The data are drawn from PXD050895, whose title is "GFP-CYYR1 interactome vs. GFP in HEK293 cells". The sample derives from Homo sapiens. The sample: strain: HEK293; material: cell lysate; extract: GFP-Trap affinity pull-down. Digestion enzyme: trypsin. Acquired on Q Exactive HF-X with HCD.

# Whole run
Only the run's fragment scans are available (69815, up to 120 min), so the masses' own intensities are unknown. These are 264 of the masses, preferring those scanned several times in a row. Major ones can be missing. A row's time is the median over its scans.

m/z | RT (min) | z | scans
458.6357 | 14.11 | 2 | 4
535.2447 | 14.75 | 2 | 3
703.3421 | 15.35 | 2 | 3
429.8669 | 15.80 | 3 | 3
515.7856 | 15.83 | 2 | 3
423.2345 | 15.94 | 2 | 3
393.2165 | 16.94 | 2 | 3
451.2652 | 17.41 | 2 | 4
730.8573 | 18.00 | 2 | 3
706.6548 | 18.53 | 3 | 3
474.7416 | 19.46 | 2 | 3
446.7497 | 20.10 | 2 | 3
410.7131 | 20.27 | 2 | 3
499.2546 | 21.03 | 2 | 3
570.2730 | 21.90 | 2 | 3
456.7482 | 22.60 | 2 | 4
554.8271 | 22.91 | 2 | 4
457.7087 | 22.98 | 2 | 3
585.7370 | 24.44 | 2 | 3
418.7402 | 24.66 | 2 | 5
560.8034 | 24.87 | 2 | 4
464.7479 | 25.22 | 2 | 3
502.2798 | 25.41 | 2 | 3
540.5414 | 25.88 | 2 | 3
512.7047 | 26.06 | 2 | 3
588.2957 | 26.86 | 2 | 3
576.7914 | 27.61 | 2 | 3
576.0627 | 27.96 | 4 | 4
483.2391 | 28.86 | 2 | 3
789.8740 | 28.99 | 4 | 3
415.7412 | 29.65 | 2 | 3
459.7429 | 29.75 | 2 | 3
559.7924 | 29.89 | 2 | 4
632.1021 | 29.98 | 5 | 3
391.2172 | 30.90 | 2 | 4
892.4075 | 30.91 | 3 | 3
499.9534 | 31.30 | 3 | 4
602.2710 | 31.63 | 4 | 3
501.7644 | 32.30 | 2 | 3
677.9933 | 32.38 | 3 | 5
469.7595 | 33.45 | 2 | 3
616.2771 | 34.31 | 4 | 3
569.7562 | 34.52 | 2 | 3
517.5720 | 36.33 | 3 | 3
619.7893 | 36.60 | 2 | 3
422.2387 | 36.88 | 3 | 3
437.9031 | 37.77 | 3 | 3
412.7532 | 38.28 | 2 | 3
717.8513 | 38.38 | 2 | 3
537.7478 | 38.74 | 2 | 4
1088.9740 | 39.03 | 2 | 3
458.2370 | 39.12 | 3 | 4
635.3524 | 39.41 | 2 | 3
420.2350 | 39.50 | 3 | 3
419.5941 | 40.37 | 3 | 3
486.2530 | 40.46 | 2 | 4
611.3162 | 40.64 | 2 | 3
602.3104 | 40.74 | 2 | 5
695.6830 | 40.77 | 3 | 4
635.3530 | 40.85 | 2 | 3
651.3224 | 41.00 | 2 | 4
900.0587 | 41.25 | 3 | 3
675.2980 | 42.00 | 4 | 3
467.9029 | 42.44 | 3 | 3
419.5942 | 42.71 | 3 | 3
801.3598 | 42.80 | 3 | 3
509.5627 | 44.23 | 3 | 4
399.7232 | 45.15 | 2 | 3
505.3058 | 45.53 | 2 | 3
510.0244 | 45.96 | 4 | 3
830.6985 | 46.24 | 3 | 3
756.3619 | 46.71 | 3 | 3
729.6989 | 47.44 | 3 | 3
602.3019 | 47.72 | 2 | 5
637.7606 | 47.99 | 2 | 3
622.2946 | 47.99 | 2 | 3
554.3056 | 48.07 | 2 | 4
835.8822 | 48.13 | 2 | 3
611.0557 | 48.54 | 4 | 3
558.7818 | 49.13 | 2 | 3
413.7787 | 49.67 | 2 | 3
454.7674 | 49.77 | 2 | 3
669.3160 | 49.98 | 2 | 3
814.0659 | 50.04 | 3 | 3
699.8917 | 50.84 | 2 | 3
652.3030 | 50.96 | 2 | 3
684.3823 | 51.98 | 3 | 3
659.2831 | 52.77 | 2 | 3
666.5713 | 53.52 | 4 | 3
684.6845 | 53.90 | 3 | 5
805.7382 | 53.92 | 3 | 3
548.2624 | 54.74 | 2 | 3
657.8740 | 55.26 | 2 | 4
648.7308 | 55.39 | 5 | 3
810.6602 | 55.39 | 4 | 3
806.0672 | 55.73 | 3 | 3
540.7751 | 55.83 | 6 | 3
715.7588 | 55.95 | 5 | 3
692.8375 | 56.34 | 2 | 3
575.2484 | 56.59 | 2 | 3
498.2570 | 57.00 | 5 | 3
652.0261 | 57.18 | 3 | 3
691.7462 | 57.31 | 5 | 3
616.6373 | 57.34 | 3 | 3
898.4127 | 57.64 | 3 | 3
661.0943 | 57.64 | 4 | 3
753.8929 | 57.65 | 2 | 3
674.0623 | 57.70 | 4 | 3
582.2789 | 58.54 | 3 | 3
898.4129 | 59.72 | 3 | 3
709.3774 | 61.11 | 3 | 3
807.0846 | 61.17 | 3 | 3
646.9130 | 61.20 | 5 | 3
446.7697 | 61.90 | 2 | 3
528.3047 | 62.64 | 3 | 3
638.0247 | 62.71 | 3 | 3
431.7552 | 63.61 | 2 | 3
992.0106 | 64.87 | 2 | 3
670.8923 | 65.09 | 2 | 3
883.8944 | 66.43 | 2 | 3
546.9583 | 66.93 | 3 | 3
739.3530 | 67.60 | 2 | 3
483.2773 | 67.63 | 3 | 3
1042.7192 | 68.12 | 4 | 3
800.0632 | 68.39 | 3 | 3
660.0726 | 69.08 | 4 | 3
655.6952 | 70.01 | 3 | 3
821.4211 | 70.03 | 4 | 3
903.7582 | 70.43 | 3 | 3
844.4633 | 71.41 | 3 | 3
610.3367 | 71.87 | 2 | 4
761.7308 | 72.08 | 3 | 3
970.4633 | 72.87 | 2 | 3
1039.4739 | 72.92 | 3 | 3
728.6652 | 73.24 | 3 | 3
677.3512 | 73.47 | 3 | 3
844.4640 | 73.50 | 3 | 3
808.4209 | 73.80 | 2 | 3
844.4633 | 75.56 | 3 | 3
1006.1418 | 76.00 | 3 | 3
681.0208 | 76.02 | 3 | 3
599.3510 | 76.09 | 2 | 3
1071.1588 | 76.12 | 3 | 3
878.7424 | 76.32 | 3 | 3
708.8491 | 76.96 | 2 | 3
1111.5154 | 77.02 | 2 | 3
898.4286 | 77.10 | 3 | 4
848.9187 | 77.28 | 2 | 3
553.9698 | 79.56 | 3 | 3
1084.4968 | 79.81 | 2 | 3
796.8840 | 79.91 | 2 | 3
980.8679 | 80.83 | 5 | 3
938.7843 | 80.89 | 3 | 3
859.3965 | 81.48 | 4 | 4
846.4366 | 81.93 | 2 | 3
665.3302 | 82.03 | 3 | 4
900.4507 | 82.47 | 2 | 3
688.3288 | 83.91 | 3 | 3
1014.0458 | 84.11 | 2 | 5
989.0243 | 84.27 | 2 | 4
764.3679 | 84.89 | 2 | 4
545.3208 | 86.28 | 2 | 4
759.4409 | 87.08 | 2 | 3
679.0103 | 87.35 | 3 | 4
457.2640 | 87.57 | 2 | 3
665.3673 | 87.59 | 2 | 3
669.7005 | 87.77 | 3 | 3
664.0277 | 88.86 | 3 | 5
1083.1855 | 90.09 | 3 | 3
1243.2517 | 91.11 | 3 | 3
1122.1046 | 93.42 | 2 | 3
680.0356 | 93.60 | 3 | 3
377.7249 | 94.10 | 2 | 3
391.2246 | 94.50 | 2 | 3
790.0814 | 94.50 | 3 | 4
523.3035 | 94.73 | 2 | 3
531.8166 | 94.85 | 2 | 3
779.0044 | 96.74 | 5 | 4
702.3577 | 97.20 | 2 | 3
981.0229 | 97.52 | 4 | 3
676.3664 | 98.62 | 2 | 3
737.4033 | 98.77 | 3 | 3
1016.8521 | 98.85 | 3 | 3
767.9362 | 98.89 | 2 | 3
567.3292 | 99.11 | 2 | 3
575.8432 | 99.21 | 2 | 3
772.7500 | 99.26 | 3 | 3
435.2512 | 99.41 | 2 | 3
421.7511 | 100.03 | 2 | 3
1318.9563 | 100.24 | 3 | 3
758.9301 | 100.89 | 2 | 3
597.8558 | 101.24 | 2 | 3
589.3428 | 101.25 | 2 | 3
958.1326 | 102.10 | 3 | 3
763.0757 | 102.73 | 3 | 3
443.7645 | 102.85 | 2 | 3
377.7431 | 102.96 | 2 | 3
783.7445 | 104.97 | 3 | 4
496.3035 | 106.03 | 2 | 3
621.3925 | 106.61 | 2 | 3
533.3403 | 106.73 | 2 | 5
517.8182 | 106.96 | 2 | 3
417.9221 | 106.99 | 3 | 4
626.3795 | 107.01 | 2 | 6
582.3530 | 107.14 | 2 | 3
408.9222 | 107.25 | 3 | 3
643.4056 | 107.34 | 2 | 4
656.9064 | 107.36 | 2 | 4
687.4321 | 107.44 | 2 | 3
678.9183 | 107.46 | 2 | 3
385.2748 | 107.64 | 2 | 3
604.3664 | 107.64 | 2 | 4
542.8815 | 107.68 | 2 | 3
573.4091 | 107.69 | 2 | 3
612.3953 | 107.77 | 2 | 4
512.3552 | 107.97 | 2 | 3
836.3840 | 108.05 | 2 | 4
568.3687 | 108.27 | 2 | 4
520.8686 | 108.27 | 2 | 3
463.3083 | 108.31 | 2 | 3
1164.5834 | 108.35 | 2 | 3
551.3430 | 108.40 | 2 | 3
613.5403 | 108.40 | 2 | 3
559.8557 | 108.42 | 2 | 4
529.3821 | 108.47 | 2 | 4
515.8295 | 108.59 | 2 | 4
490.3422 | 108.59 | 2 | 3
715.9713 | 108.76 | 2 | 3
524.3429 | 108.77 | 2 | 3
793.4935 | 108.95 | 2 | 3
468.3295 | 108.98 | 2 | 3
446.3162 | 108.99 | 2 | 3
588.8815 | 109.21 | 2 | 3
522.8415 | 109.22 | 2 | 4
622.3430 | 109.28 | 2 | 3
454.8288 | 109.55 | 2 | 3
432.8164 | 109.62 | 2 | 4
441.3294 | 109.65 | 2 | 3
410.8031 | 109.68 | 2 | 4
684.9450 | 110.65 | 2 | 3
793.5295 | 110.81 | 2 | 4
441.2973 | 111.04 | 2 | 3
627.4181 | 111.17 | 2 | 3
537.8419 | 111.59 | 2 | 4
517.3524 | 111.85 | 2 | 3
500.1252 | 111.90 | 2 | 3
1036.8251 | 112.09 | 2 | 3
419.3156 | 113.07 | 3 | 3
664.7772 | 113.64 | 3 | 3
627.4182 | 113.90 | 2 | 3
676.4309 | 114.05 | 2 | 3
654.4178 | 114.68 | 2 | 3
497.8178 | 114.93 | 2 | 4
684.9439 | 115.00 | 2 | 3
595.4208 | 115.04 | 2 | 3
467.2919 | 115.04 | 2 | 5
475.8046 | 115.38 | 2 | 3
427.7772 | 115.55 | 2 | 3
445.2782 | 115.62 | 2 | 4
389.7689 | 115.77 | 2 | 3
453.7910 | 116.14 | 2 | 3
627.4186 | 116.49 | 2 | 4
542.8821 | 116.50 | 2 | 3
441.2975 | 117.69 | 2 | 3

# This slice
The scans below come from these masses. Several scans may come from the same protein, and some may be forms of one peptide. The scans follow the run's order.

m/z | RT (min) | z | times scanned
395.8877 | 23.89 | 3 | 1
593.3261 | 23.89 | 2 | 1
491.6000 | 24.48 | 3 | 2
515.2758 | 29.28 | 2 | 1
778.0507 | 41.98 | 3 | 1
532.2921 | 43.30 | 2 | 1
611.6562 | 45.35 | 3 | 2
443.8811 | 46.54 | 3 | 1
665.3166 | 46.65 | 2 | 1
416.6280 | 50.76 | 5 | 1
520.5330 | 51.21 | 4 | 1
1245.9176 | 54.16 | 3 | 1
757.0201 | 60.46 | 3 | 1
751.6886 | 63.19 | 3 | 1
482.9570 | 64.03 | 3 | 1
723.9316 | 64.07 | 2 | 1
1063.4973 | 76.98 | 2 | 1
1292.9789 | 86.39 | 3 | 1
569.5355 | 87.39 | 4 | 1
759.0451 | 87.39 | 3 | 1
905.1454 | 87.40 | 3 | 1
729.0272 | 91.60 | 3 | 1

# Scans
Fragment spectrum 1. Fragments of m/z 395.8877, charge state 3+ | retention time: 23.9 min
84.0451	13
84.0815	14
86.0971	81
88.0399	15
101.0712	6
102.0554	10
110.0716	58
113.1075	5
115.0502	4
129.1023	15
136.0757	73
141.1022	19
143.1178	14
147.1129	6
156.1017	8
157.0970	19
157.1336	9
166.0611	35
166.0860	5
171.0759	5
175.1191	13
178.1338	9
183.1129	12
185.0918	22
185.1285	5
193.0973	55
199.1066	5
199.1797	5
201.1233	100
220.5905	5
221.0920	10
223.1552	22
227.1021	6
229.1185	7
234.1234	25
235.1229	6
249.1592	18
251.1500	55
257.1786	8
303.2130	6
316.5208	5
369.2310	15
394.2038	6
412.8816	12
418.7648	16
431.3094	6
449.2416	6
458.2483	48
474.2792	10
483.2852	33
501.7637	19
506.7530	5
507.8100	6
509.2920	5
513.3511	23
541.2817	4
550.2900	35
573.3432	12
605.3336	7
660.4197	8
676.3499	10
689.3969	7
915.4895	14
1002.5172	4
Potential peptides:
1) GYEVHGIVRR - fairly high, 90%
From: GDP-mannose 4,6 dehydratase (GMDS, O60547)
Fragment assignments:
84.0451: imm. E-H2O
86.0971: imm. L/I
102.0554: imm. E
110.0716: imm. H
136.0757: imm. Y
175.1191: y1
193.0973: a2
221.0920: b2
369.2310: y6²⁺
418.7648: y7²⁺
474.2792: y8-H2O²⁺
483.2852: y8²⁺
Apparently also in the isolation window: DLLHPSPEEEKRK (4+, m/z 395.21): y1 147.1129, b2 229.1185, y2 303.2130, y3 431.3094, y5 689.3969, y7 915.4895, y8 1002.5172

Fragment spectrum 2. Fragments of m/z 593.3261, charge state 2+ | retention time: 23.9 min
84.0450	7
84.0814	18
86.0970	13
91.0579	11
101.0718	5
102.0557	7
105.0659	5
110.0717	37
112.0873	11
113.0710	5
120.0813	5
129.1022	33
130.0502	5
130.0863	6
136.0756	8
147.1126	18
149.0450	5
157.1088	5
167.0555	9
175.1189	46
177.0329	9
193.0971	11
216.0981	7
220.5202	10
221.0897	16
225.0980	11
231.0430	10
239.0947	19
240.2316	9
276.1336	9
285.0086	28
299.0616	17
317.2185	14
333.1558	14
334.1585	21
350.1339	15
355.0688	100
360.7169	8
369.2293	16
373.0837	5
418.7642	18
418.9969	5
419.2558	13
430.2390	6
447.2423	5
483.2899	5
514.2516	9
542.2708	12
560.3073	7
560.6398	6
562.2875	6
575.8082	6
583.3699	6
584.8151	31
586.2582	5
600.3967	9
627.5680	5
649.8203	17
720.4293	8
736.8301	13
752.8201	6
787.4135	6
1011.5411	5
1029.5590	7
Same neutral mass as scan 1, at another charge and at about the same time. The peaks in common include that scan's b2, y1, y6²⁺, y7²⁺ and y8²⁺.
Potential peptides:
1) GYEVHGIVRR - high, 99%
From: GDP-mannose 4,6 dehydratase (GMDS, O60547)
Fragment assignments:
84.0450: imm. E-H2O
86.0970: imm. L/I
102.0557: imm. E
110.0717: imm. H
112.0873: imm. R-NH3
136.0756: imm. Y
157.1088: y1-H2O
175.1189: y1
193.0971: a2
221.0897: b2
350.1339: b3
360.7169: y6-NH3²⁺
369.2293: y6²⁺
418.7642: y7²⁺
483.2899: y8²⁺
583.3699: y5-NH3
584.8151: prec-NH3²⁺
586.2582: b5
600.3967: y5
720.4293: y6-NH3
1011.5411: b9

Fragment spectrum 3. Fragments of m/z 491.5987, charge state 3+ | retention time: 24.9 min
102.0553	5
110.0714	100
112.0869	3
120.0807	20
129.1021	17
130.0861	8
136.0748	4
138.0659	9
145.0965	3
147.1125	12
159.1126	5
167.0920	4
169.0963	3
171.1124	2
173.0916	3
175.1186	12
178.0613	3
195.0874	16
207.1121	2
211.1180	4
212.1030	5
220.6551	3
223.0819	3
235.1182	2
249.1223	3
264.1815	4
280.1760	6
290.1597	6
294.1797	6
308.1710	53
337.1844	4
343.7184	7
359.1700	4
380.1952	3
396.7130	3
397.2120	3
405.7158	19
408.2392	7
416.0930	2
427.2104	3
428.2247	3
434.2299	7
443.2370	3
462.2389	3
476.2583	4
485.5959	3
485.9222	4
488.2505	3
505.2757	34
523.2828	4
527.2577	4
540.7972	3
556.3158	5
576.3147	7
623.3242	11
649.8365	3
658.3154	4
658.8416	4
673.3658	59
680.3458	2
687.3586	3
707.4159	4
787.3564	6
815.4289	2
Potential peptides:
1) ARAETEELIRER - fairly high, 90%
From: Protein PML (PML, P29590)
Fragment assignments:
102.0553: imm. E
112.0869: imm. R-NH3
175.1186: y1
211.1180: b2-NH3
343.7184: y5²⁺
408.2392: y6²⁺
428.2247: b4
443.2370: y3-NH3
485.5959: prec-H2O³⁺
485.9222: prec-NH3³⁺
523.2828: y8²⁺
556.3158: y4-NH3
576.3147: b10-H2O²⁺
623.3242: y10²⁺
649.8365: b11²⁺
658.3154: b6
787.3564: b7
Apparently also in the isolation window: IGHPAPNFK (2+, m/z 490.77): y1 147.1125, b2 171.1124, y2 294.1797, b3 308.1710, b5 476.2583, y4 505.2757, y6 673.3658, b7 687.3586

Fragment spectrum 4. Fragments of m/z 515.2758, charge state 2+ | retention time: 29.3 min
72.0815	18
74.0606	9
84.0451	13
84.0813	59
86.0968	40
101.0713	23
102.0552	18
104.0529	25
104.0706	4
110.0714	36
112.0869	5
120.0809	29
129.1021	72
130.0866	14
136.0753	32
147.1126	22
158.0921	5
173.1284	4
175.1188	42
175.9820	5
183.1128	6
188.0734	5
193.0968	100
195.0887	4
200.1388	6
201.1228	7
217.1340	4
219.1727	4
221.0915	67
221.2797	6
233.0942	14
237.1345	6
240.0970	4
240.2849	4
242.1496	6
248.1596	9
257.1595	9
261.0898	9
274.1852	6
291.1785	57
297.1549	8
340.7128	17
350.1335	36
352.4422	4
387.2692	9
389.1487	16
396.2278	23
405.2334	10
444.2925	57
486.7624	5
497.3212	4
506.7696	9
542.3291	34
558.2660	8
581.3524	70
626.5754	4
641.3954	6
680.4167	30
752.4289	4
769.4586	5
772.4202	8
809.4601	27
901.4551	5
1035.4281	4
Against scan 2, the neutral mass is about 156.10 Da lighter. Recurring here: that scan's b2, b3 and y1. Moved by the same mass, divided by the ion's charge: that scan's y5 to 444.2925 (y4 here), y6²⁺ to 291.1785 (y5²⁺ here), y7²⁺ to 340.7128 (y6²⁺ here), y8²⁺ to 405.2334 (y7²⁺ here).
Potential peptides:
1) GYEVHGIVR - high, 99%
From: GDP-mannose 4,6 dehydratase (GMDS, O60547)
Fragment assignments:
72.0815: imm. V
84.0451: imm. E-H2O
86.0968: imm. L/I
102.0552: imm. E
110.0714: imm. H
112.0869: imm. R-NH3
136.0753: imm. Y
158.0921: y1-NH3
175.1188: y1
193.0968: a2
195.0887: HG internal
221.0915: b2
237.1345: VH internal
257.1595: y2-NH3
274.1852: y2
291.1785: y5²⁺
340.7128: y6²⁺
350.1335: b3
387.2692: y3
396.2278: y7-H2O²⁺
405.2334: y7²⁺
444.2925: y4
486.7624: y8²⁺
581.3524: y5
680.4167: y6
809.4601: y7

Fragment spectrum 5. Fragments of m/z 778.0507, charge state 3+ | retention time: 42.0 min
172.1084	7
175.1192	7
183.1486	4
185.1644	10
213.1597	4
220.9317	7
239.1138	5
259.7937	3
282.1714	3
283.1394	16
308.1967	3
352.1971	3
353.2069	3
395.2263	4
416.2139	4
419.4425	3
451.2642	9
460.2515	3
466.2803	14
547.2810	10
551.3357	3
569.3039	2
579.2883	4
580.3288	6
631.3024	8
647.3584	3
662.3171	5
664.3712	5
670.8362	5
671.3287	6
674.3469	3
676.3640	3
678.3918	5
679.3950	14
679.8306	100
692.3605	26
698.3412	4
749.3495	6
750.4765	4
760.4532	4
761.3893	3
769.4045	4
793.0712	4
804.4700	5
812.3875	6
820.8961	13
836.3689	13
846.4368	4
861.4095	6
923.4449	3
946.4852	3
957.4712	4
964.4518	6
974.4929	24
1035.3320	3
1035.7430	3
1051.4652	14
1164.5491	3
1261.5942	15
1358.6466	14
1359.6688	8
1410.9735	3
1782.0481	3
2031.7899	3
Potential peptides:
1) TGKEYIPGQPPLSQSSDSSPTR - high, 99%
From: Bifunctional glutamate/proline--tRNA ligase (EPRS1, P07814)
Fragment assignments:
175.1192: y1
283.1394: PGQ internal
308.1967: PPL internal
395.2263: PPLS internal
416.2139: b4
460.2515: y4
547.2810: y5
631.3024: y12²⁺
662.3171: y6
664.3712: a6
674.3469: b6-H2O
679.8306: y13²⁺
692.3605: b6
749.3495: y7
812.3875: y16-NH3²⁺
820.8961: y16²⁺
836.3689: y8
846.4368: b8
957.4712: b9-NH3
974.4929: b9
1051.4652: y10
1164.5491: y11
1261.5942: y12
1358.6466: y13

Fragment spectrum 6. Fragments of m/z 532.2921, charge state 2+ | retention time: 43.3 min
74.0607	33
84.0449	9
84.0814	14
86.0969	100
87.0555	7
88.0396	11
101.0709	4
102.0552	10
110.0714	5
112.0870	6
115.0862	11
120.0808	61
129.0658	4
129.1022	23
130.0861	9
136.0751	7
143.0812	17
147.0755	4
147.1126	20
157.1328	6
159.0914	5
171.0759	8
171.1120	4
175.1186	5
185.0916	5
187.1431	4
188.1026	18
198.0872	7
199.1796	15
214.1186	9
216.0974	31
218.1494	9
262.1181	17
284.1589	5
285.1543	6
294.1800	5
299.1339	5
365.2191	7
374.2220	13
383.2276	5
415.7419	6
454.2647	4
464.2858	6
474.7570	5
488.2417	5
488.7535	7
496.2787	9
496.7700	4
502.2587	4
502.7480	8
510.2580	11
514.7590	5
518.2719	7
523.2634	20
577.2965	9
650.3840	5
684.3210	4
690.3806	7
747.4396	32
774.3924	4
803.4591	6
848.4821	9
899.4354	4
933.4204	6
Potential peptides:
1) QSTLASSNKK - fairly high, 90%
From: Zinc finger protein 280D (ZNF280D, Q6N043)
Fragment assignments:
74.0607: imm. T
84.0449: imm. Q-NH3
84.0814: imm. K-NH3
86.0969: imm. L/I
87.0555: imm. N
101.0709: a1
129.1022: y1-H2O
130.0861: y1-NH3
147.1126: y1
188.1026: a2
198.0872: b2-H2O
216.0974: b2
299.1339: b3-H2O
365.2191: y7-H2O²⁺
374.2220: y7²⁺
415.7419: y8-H2O²⁺
747.4396: y7
848.4821: y8

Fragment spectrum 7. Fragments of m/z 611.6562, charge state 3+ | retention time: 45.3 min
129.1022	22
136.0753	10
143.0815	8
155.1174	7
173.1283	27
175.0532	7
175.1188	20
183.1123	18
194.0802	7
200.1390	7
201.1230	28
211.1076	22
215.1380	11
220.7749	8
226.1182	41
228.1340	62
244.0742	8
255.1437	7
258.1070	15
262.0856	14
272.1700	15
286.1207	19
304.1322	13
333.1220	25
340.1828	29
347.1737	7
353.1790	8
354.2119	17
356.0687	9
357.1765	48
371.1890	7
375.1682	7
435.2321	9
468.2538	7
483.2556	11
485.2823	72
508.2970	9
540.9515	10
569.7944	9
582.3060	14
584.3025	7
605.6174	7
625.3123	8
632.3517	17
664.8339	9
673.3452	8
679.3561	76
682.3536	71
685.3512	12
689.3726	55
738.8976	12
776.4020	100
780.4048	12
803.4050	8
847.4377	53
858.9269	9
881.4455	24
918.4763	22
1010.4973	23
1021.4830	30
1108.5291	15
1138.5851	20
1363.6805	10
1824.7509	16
Potential peptides:
1) VQEIPQKETTPFYPR - high, 99%
From: GDP-mannose 4,6 dehydratase (GMDS, O60547)
Fragment assignments:
136.0753: imm. Y
175.1188: y1
200.1390: a2
211.1076: b2-NH3
226.1182: PQ internal
228.1340: b2
255.1437: y2-NH3
258.1070: QE internal
272.1700: y2
340.1828: y5²⁺
353.1790: QEI-H2O internal
354.2119: PQK internal
357.1765: b3
371.1890: QEI internal
435.2321: y3
468.2538: b8-NH3²⁺
483.2556: PQKE internal
569.7944: y9²⁺
582.3060: y4
584.3025: PQKET internal
625.3123: y10-NH3²⁺
673.3452: y11-H2O²⁺
679.3561: y5
682.3536: y11²⁺
685.3512: PQKETT internal
738.8976: y12²⁺
780.4048: y6
803.4050: y13²⁺
858.9269: y14-NH3²⁺
881.4455: y7
1010.4973: y8
1138.5851: y9
1363.6805: y11

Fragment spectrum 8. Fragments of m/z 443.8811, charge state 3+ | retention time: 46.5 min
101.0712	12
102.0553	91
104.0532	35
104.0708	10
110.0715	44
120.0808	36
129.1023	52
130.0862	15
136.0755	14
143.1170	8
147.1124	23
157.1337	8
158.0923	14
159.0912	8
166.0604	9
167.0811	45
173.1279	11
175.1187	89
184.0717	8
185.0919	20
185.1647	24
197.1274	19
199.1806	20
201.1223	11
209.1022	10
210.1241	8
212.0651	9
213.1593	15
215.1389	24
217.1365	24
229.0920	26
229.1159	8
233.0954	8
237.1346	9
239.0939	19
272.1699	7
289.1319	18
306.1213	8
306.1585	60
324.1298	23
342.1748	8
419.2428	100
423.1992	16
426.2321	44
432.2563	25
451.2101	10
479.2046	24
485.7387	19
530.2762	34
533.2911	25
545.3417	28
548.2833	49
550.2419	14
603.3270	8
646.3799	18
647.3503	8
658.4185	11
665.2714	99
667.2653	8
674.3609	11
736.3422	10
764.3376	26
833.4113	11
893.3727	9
Potential peptides:
1) EMVHADVELMR - high, 99%
From: GDP-mannose 4,6 dehydratase (GMDS, O60547)
Fragment assignments:
102.0553: a1
104.0532: imm. M
110.0715: imm. H
158.0923: y1-NH3
175.1187: y1
201.1223: VE-CO internal
209.1022: HA internal
210.1241: y3²⁺
229.1159: VE internal
233.0954: a2
237.1346: VH internal
289.1319: y2-NH3
306.1585: y2
324.1298: HAD internal
419.2428: y3
423.1992: VHAD internal
479.2046: b4-H2O
485.7387: y8²⁺
530.2762: y4-H2O
548.2833: y4
550.2419: b5-H2O
647.3503: y5
665.2714: b6-H2O
764.3376: b7-H2O
833.4113: y7
893.3727: b8-H2O
Apparently also in the isolation window: NNLLGSLR (2+, m/z 443.76): b2 229.0920, b3 342.1748, y4 432.2563, y5 545.3417, y6 658.4185

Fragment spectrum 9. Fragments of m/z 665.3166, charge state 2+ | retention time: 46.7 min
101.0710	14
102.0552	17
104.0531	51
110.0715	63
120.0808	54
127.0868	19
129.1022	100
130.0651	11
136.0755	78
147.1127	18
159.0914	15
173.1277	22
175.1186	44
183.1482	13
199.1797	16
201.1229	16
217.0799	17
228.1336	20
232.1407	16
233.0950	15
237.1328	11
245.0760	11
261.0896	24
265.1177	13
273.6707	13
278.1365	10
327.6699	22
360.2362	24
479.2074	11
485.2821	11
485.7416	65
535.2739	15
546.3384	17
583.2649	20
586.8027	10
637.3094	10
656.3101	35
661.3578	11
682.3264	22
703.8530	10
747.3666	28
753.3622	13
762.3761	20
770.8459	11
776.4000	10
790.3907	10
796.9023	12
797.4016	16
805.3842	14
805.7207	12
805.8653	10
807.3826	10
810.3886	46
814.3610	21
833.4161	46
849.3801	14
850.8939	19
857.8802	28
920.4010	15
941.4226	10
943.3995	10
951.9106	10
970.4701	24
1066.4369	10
The same neutral mass as scan 8, at another charge and at about the same time. Recurring here: scan 8's y1, y7 and y8²⁺.
Potential peptides:
1) EMVHADVELMR - high, 99%
From: GDP-mannose 4,6 dehydratase (GMDS, O60547)
Fragment assignments:
102.0552: a1
104.0531: imm. M
110.0715: imm. H
175.1186: y1
233.0950: a2
261.0896: b2
479.2074: b4-H2O
485.7416: y8²⁺
535.2739: y9²⁺
656.3101: prec-H2O²⁺
762.3761: y6
833.4161: y7
970.4701: y8

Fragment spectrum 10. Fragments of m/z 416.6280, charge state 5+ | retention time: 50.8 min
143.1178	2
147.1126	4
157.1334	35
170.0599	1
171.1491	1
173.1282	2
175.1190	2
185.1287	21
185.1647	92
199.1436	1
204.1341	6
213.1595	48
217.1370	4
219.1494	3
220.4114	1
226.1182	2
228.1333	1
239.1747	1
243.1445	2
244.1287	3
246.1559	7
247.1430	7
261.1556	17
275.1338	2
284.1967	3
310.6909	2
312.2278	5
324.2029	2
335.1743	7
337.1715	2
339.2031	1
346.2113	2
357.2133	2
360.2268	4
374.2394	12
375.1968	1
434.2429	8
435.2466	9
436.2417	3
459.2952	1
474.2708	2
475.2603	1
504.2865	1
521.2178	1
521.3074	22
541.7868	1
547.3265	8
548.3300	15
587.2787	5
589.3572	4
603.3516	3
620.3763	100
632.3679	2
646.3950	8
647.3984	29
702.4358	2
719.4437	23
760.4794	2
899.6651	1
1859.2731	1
Potential peptides:
1) VTVRFPPEASGYLHIGHAK - low, 60%
2) something else - low, 40%
From: Bifunctional glutamate/proline--tRNA ligase (EPRS1, P07814), if the peptide is right
Fragment assignments:
147.1126: y1
173.1282: a2
541.7868: y10²⁺
603.3516: b5

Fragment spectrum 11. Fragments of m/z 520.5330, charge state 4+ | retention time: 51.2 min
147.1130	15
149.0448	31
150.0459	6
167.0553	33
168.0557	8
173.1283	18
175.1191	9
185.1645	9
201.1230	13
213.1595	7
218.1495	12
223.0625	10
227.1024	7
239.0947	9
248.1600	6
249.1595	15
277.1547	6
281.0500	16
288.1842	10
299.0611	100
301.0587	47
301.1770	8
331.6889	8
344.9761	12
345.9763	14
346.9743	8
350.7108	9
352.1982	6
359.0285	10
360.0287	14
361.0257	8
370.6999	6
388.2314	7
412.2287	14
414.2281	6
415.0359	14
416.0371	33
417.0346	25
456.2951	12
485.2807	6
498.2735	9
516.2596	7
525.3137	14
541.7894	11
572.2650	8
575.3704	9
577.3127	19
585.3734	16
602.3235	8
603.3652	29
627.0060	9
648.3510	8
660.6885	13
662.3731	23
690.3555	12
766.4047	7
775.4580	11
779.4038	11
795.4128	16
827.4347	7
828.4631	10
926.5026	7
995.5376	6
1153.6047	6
Potential peptides:
1) VTVRFPPEASGYLHIGHAK - high, 99%
From: Bifunctional glutamate/proline--tRNA ligase (EPRS1, P07814)
Fragment assignments:
147.1130: y1
173.1283: a2
201.1230: b2
218.1495: y2
331.6889: y6²⁺
350.7108: b6²⁺
388.2314: y7²⁺
412.2287: y4
456.2951: b4
498.2735: y9²⁺
525.3137: y5
541.7894: y10²⁺
577.3127: y11²⁺
603.3652: b5
627.0060: y17³⁺
660.6885: y18³⁺
662.3731: y6
690.3555: y13²⁺
775.4580: y7
926.5026: b8
995.5376: y9
1153.6047: y11

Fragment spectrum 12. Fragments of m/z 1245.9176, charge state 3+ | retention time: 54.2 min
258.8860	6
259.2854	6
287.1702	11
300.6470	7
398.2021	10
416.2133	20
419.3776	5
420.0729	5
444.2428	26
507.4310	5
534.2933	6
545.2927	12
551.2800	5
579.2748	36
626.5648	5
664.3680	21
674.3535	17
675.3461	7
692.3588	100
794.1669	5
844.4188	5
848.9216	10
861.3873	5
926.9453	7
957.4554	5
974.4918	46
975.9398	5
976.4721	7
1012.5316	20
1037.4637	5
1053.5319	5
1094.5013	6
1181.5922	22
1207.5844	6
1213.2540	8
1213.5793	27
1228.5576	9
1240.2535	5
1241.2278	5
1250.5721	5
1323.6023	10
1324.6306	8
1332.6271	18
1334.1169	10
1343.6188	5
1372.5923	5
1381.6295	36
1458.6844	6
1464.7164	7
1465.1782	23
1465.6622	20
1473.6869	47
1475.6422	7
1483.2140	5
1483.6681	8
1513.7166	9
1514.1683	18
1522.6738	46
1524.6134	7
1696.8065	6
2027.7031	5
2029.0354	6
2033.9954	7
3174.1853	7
Relative to scan 5, the neutral mass is about 1403.60 Da heavier. Recurring here: that scan's b4, b6 and b9. Shifted by that mass, divided by the ion's charge: that scan's y13²⁺ to 1381.6295 (y26²⁺ here), y16²⁺ to 1522.6738 (y29²⁺ here).
Potential peptides:
1) TGKEYIPGQPPLSQSSDSS(+79.97)PTRNSEPAGLETPEAK - low, 60%
2) TGKEYIPGQPPLSQSSDS(+79.97)SPTRNSEPAGLETPEAK - very low, 20%
3) TGKEYIPGQPPLSQSSDSSPTRNS(+79.97)EPAGLETPEAK - very low, 5%
4) something else - very low, 15%
From: Bifunctional glutamate/proline--tRNA ligase (EPRS1, P07814)
Fragment assignments, taking the likeliest candidate:
287.1702: b3
398.2021: b4-H2O
416.2133: b4
444.2428: y4
534.2933: KEYI internal
545.2927: y5
551.2800: a5
579.2748: b5
664.3680: a6
674.3535: b6-H2O
692.3588: b6
848.9216: y16²⁺
926.9453: y18-H3PO4²⁺
957.4554: b9-NH3
974.4918: b9
975.9398: y18²⁺
1012.5316: y10
1053.5319: b10-H2O
1213.2540: prec-H3PO4³⁺
1213.5793: prec-H3PO4³⁺ isotope
1240.2535: prec-NH3³⁺
1324.6306: y13-H2O
1332.6271: y26-H3PO4²⁺
1381.6295: y26²⁺
1465.6622: y28-NH3²⁺
1473.6869: y29-H3PO4²⁺
1514.1683: y29-NH3²⁺
1522.6738: y29²⁺

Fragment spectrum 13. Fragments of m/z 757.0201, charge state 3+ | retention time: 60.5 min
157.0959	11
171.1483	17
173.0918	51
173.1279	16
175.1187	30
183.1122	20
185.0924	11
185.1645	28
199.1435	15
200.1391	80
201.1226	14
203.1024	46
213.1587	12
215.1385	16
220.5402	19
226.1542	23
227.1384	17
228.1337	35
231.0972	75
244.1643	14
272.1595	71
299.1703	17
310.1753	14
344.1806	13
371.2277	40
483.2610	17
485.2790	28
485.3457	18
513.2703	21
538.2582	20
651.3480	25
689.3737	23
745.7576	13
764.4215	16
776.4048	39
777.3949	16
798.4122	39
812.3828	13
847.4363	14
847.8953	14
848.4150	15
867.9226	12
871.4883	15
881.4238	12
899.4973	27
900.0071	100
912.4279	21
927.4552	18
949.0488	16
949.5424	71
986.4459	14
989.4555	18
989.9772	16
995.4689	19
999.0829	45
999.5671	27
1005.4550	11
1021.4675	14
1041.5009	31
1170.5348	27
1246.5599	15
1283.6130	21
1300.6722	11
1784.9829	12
Potential peptides:
1) NLAM(+15.99)EATYINHNFSQQCLR - high, 99%
From: Eukaryotic translation initiation factor 3 subunit D (EIF3D, O15371)
Fragment assignments:
175.1187: y1
200.1391: a2
228.1337: b2
299.1703: b3
812.3828: y13²⁺
847.8953: y14²⁺
881.4238: y7
912.4279: y15²⁺
989.4555: y17-CH4SO²⁺
995.4689: y8
1005.4550: b9-H2O
1021.4675: y17²⁺
1246.5599: y10

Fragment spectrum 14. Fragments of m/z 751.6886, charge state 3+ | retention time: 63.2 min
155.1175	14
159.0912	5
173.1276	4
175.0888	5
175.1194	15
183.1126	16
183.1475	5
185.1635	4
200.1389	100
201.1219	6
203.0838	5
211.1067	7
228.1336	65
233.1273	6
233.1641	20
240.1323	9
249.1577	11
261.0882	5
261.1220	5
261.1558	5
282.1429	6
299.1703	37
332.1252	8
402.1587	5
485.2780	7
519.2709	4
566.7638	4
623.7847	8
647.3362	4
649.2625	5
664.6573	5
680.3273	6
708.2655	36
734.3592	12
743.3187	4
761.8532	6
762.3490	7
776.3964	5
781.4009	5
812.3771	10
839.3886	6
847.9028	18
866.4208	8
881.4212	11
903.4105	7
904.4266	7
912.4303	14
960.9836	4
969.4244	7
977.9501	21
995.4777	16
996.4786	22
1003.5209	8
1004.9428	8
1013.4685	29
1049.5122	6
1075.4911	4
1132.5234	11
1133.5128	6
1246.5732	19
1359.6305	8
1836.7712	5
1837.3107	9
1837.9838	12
Against scan 13, this peptide measures about 15.99 Da lighter. The peaks in common include scan 13's b3, y1, y7, y8, y10, y13²⁺, y14²⁺ and y15²⁺. Shifted by that mass, divided by the ion's charge: scan 13's y17²⁺ to 1013.4685.
Potential peptides:
1) NLAMEATYINHNFSQQCLR - high, 99%
From: Eukaryotic translation initiation factor 3 subunit D (EIF3D, O15371)
Fragment assignments:
175.0888: AM-CO internal
175.1194: y1
200.1389: a2
203.0838: AM internal
211.1067: b2-NH3
228.1336: b2
261.0882: ME internal
282.1429: b3-NH3
299.1703: b3
332.1252: AME internal
519.2709: y4
566.7638: y9²⁺
623.7847: y10²⁺
647.3362: y5
680.3273: y11²⁺
734.3592: y6
761.8532: y12²⁺
762.3490: y12²⁺ isotope
812.3771: y13²⁺
839.3886: y14-NH3²⁺
847.9028: y14²⁺
881.4212: y7
903.4105: y15-H2O²⁺
912.4303: y15²⁺
969.4244: y16-NH3²⁺
977.9501: y16²⁺
995.4777: y8
1004.9428: y17-NH3²⁺
1013.4685: y17²⁺
1132.5234: y9
1246.5732: y10

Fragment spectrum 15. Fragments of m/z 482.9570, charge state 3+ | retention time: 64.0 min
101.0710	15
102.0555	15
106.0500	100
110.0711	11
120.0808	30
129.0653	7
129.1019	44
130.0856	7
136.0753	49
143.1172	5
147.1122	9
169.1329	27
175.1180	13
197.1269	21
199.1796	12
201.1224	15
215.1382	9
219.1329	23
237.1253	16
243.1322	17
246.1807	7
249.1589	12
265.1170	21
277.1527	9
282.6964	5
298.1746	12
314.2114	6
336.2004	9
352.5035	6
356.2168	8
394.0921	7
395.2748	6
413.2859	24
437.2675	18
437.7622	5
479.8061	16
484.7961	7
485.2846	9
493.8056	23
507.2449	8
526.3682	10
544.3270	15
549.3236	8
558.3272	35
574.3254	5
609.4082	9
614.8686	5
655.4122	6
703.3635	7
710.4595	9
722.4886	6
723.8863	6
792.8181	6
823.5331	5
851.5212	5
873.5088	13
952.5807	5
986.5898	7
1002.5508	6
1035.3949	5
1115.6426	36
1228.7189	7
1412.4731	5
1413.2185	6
Potential peptides:
1) KGKVPVTYLELLS - high, 99%
From: Endophilin-B2 (SH3GLB2, Q9NR46)
Fragment assignments:
102.0555: imm. E
106.0500: y1
136.0753: imm. Y
169.1329: VP-CO internal
197.1269: VP internal
201.1224: y2-H2O
215.1382: LE-CO internal
219.1329: y2
237.1253: TY-CO internal
243.1322: LE internal
249.1589: YL-CO internal
265.1170: TY internal
277.1527: YL internal
298.1746: PVT internal
314.2114: y3-H2O
356.2168: LEL internal
395.2748: b4-H2O
413.2859: b4
437.2675: b8²⁺
484.7961: b9-H2O²⁺
485.2846: b9-NH3²⁺
493.8056: b9²⁺
507.2449: TYLE internal
549.3236: b10-H2O²⁺
558.3272: b10²⁺
574.3254: PVTYL internal
609.4082: b6
614.8686: b11²⁺
703.3635: PVTYLE internal
710.4595: b7
873.5088: b8
986.5898: b9
1115.6426: b10
1228.7189: b11

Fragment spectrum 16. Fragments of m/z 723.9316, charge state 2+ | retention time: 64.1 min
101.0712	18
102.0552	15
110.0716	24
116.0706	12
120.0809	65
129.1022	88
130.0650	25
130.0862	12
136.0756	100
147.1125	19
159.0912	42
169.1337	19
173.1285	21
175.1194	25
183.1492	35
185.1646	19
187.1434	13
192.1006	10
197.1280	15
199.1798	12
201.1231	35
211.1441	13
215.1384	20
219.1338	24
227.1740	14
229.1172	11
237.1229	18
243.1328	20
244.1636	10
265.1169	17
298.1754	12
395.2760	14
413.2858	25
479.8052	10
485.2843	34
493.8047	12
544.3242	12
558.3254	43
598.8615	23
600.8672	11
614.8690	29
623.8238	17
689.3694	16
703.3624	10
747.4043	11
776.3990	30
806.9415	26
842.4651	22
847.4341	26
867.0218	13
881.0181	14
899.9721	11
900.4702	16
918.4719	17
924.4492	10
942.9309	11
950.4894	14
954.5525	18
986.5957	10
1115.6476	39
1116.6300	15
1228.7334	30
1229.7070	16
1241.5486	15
The same neutral mass as scan 15, in a different charge state and at about the same time. Recurring here: that scan's b4, b9, b9²⁺, b10, b10²⁺, b11, b11²⁺ and y2.
Potential peptides:
1) KGKVPVTYLELLS - fairly high, 90%
From: Endophilin-B2 (SH3GLB2, Q9NR46)
Fragment assignments:
102.0552: imm. E
136.0756: imm. Y
201.1231: y2-H2O
219.1338: y2
298.1754: PVT internal
395.2760: b4-H2O
413.2858: b4
493.8047: b9²⁺
558.3254: b10²⁺
614.8690: b11²⁺
703.3624: PVTYLE internal
986.5957: b9
1115.6476: b10
1228.7334: b11

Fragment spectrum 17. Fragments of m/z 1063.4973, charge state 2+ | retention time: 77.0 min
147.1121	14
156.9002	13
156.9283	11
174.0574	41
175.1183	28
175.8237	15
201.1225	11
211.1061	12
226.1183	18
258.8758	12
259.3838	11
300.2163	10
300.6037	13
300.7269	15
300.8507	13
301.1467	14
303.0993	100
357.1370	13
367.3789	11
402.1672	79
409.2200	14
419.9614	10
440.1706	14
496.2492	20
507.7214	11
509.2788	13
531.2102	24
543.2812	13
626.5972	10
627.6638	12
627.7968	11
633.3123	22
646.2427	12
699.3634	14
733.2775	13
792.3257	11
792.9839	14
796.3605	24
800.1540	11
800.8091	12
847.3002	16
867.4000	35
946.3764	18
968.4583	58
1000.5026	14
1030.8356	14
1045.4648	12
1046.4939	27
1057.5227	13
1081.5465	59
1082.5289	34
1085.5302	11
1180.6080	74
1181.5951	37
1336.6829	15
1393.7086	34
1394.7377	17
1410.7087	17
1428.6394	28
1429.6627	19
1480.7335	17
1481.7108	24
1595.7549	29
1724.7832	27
Potential peptides:
1) (+42.01)-MEVEDSGGVVLTAYHSYAR - high, 99%
From: Rho GTPase-activating protein 28 (ARHGAP28, Q9P2N2)
Fragment assignments:
174.0574: b1
175.1183: y1
301.1467: SGGV internal
303.0993: b2
402.1672: b3
409.2200: y3
496.2492: y4
531.2102: b4
633.3123: y5
646.2427: b5
733.2775: b6
796.3605: y6
847.3002: b8
867.4000: y7
946.3764: b9
968.4583: y8
1045.4648: b10
1081.5465: y9
1180.6080: y10
1336.6829: y12
1393.7086: y13
1480.7335: y14
1595.7549: y15

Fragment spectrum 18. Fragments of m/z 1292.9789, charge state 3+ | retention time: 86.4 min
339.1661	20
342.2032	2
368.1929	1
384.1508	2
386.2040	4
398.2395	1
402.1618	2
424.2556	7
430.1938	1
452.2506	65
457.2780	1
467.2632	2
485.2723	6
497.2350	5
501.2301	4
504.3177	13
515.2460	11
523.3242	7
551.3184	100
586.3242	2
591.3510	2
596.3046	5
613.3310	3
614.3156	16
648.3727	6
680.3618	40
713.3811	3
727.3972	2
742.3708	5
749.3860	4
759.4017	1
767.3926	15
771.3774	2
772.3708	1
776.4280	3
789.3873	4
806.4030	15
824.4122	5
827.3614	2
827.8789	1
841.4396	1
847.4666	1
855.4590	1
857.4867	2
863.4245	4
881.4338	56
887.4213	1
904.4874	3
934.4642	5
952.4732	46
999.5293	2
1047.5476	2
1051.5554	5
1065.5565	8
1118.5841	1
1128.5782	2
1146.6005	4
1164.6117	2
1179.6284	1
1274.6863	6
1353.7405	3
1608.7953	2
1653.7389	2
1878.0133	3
Potential peptides: no confident match

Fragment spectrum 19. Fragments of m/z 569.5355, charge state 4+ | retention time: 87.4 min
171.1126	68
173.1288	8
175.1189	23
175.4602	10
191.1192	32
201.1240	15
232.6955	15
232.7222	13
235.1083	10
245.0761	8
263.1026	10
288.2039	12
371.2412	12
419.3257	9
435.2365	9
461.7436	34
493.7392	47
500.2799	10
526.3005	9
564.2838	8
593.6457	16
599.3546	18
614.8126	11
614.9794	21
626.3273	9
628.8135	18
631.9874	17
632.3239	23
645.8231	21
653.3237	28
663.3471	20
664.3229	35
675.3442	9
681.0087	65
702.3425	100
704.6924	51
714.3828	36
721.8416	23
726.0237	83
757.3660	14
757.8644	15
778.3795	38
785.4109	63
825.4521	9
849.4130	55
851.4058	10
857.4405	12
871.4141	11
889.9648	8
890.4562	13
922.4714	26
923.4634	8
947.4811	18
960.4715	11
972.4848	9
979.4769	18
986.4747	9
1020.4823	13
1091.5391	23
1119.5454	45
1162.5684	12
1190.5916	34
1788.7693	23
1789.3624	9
Potential peptides:
1) VAFDELVREMVHADVELM(+15.99)R - high, 99%
From: GDP-mannose 4,6 dehydratase (GMDS, O60547)
Fragment assignments:
171.1126: b2
175.1189: y1
235.1083: FD-CO internal
245.0761: DE internal
263.1026: FD internal
371.2412: y3-CH4SO
435.2365: y3
461.7436: y8-CH4SO²⁺
493.7392: y8²⁺
500.2799: y4-CH4SO
564.2838: y4
599.3546: y5-CH4SO
614.9794: y15³⁺
653.3237: y16³⁺
663.3471: y5
675.3442: b6
702.3425: y17³⁺
714.3828: y6-CH4SO
726.0237: y18³⁺
778.3795: y6
785.4109: y7-CH4SO
849.4130: y7
857.4405: y14²⁺
922.4714: y8-CH4SO
947.4811: y16-CH4SO²⁺
979.4769: y16²⁺
986.4747: y8
1190.5916: b10

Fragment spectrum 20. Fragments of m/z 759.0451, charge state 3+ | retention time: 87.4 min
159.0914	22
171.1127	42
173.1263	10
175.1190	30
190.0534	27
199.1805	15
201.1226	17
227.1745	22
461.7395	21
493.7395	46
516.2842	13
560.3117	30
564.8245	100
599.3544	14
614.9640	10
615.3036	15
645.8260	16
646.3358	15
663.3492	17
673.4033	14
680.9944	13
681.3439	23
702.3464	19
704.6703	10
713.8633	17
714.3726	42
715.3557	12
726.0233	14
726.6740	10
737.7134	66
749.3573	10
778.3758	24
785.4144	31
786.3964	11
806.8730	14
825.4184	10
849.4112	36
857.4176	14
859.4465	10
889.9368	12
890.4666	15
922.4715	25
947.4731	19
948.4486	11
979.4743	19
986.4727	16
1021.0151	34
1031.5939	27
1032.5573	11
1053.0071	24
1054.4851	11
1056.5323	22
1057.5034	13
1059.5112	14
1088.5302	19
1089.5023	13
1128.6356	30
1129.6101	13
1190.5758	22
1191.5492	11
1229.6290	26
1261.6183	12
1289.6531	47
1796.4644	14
Same neutral mass as scan 19, at another charge and at about the same time. Recurring here: that scan's y5, y6, y7, y8, y8²⁺, y16²⁺, y17³⁺ and y18³⁺.
Potential peptides:
1) VAFDELVREMVHADVELM(+15.99)R - high, 99%
From: GDP-mannose 4,6 dehydratase (GMDS, O60547)
Fragment assignments:
171.1127: b2
175.1190: y1
461.7395: y8-CH4SO²⁺
493.7395: y8²⁺
599.3544: y5-CH4SO
663.3492: y5
702.3464: y17³⁺
713.8633: b12²⁺
714.3726: y6-CH4SO
726.0233: y18³⁺
737.7134: prec-CH4SO³⁺
778.3758: y6
785.4144: y7-CH4SO
849.4112: y7
922.4715: y8-CH4SO
947.4731: y16-CH4SO²⁺
979.4743: y16²⁺
986.4727: y8
1021.0151: y17-CH4SO²⁺
1053.0071: y17²⁺
1056.5323: y18-CH4SO²⁺
1088.5302: y18²⁺
1190.5758: b10
1289.6531: b11

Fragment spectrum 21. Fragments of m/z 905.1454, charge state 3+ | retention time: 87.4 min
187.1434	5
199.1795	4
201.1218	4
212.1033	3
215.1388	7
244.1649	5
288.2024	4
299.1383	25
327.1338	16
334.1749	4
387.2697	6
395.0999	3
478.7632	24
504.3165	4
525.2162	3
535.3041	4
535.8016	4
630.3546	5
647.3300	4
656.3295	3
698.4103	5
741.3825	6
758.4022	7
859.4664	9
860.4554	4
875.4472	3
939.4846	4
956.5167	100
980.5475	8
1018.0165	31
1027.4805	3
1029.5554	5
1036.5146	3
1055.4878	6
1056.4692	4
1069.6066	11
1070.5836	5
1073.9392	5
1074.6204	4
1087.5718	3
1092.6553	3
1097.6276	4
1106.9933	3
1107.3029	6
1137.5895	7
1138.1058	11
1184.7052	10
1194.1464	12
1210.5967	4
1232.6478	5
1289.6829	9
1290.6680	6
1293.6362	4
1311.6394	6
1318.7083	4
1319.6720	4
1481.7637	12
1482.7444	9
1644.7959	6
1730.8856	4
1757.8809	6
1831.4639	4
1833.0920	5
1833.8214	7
Potential peptides:
1) YYLTDVDRIATLGYLPTQQDVLR - high, 99%
From: Guanine nucleotide-binding protein subunit alpha-11 (GNA11, P29992)
Fragment assignments:
187.1434: LT-CO internal
215.1388: LT internal
288.2024: y2
299.1383: a2
327.1338: b2
334.1749: LGY internal
387.2697: y3
478.7632: y8²⁺
535.3041: y9²⁺
535.8016: y9²⁺ isotope
630.3546: y5
647.3300: b11-H2O²⁺
656.3295: b11²⁺
741.3825: b13²⁺
758.4022: y6
859.4664: y7
939.4846: y8-NH3
956.5167: y8
1029.5554: y18²⁺
1069.6066: y9
1137.5895: y20²⁺
1194.1464: y21²⁺
1210.5967: b10
1232.6478: y10
1289.6829: y11
1293.6362: b11-H2O
1311.6394: b11
1481.7637: b13
1644.7959: b14
1757.8809: b15

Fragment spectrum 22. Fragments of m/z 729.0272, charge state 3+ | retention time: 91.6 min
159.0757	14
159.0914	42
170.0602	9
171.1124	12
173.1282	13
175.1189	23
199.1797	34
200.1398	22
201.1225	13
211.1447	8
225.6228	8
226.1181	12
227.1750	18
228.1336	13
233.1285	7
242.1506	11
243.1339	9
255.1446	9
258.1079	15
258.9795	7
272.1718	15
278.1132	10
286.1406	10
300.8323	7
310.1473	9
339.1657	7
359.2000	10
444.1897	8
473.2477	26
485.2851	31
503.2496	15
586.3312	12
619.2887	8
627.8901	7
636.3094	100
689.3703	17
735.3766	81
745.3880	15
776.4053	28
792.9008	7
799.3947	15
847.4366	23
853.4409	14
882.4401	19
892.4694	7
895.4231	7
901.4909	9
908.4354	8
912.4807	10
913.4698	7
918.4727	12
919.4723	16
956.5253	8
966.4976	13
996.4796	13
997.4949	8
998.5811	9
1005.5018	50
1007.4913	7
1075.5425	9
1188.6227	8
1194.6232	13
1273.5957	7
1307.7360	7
Potential peptides:
1) LLWEQELYNNFVYNSPR - high, 99%
From: Actin nucleation-promoting factor WASL (WASL, O00401)
Fragment assignments:
159.0914: imm. W
175.1189: y1
199.1797: a2
227.1750: b2
243.1339: EL internal
255.1446: y2-NH3
258.1079: EQ internal
272.1718: y2
278.1132: YN internal
310.1473: y5-NH3²⁺
359.2000: y3
444.1897: WEQ internal
473.2477: y4
619.2887: y5-NH3
636.3094: y5
735.3766: y6
799.3947: b6
882.4401: y7
912.4807: b7
996.4796: y8
1075.5425: b8
1273.5957: y10

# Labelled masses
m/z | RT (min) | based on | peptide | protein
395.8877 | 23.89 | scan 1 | GYEVHGIVRR | GMDS
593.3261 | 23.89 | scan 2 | GYEVHGIVRR | GMDS
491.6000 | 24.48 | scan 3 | ARAETEELIRER | PML
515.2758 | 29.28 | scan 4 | GYEVHGIVR | GMDS
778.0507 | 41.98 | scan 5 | TGKEYIPGQPPLSQSSDSSPTR | EPRS1
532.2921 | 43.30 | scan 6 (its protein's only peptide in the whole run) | QSTLASSNKK | ZNF280D (rests on one peptide)
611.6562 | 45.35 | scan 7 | VQEIPQKETTPFYPR | GMDS
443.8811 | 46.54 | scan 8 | EMVHADVELMR | GMDS
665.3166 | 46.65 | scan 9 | EMVHADVELMR | GMDS
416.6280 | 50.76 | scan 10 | VTVRFPPEASGYLHIGHAK (uncertain) | EPRS1, if the peptide is right
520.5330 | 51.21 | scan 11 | VTVRFPPEASGYLHIGHAK | EPRS1
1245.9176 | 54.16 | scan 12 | TGKEYIPGQPPLSQSSDSS(+79.97)PTRNSEPAGLETPEAK (site uncertain) | EPRS1
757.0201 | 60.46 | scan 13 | NLAM(+15.99)EATYINHNFSQQCLR | EIF3D
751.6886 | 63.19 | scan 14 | NLAMEATYINHNFSQQCLR | EIF3D
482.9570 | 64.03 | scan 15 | KGKVPVTYLELLS | SH3GLB2
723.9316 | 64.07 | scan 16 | KGKVPVTYLELLS | SH3GLB2
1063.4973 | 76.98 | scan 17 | (+42.01)-MEVEDSGGVVLTAYHSYAR | ARHGAP28
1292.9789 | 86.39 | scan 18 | unknown | -
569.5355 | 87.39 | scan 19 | VAFDELVREMVHADVELM(+15.99)R | GMDS
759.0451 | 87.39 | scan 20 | VAFDELVREMVHADVELM(+15.99)R | GMDS
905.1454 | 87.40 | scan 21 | YYLTDVDRIATLGYLPTQQDVLR | GNA11
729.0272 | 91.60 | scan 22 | LLWEQELYNNFVYNSPR | WASL

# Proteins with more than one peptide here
- Scans 1, 2, 4, 7, 8, 9, 19 and 20: 5 peptides of GDP-mannose 4,6 dehydratase (GMDS, O60547). These scans cover residues 47-56, 162-176 and 349-367 of its 372 residues.
- Scans 5, 11 and 12: 3 peptides of Bifunctional glutamate/proline--tRNA ligase (EPRS1, P07814). These scans cover residues 198-216 and 868-902 of its 1512 residues. Scan 10 may belong here too.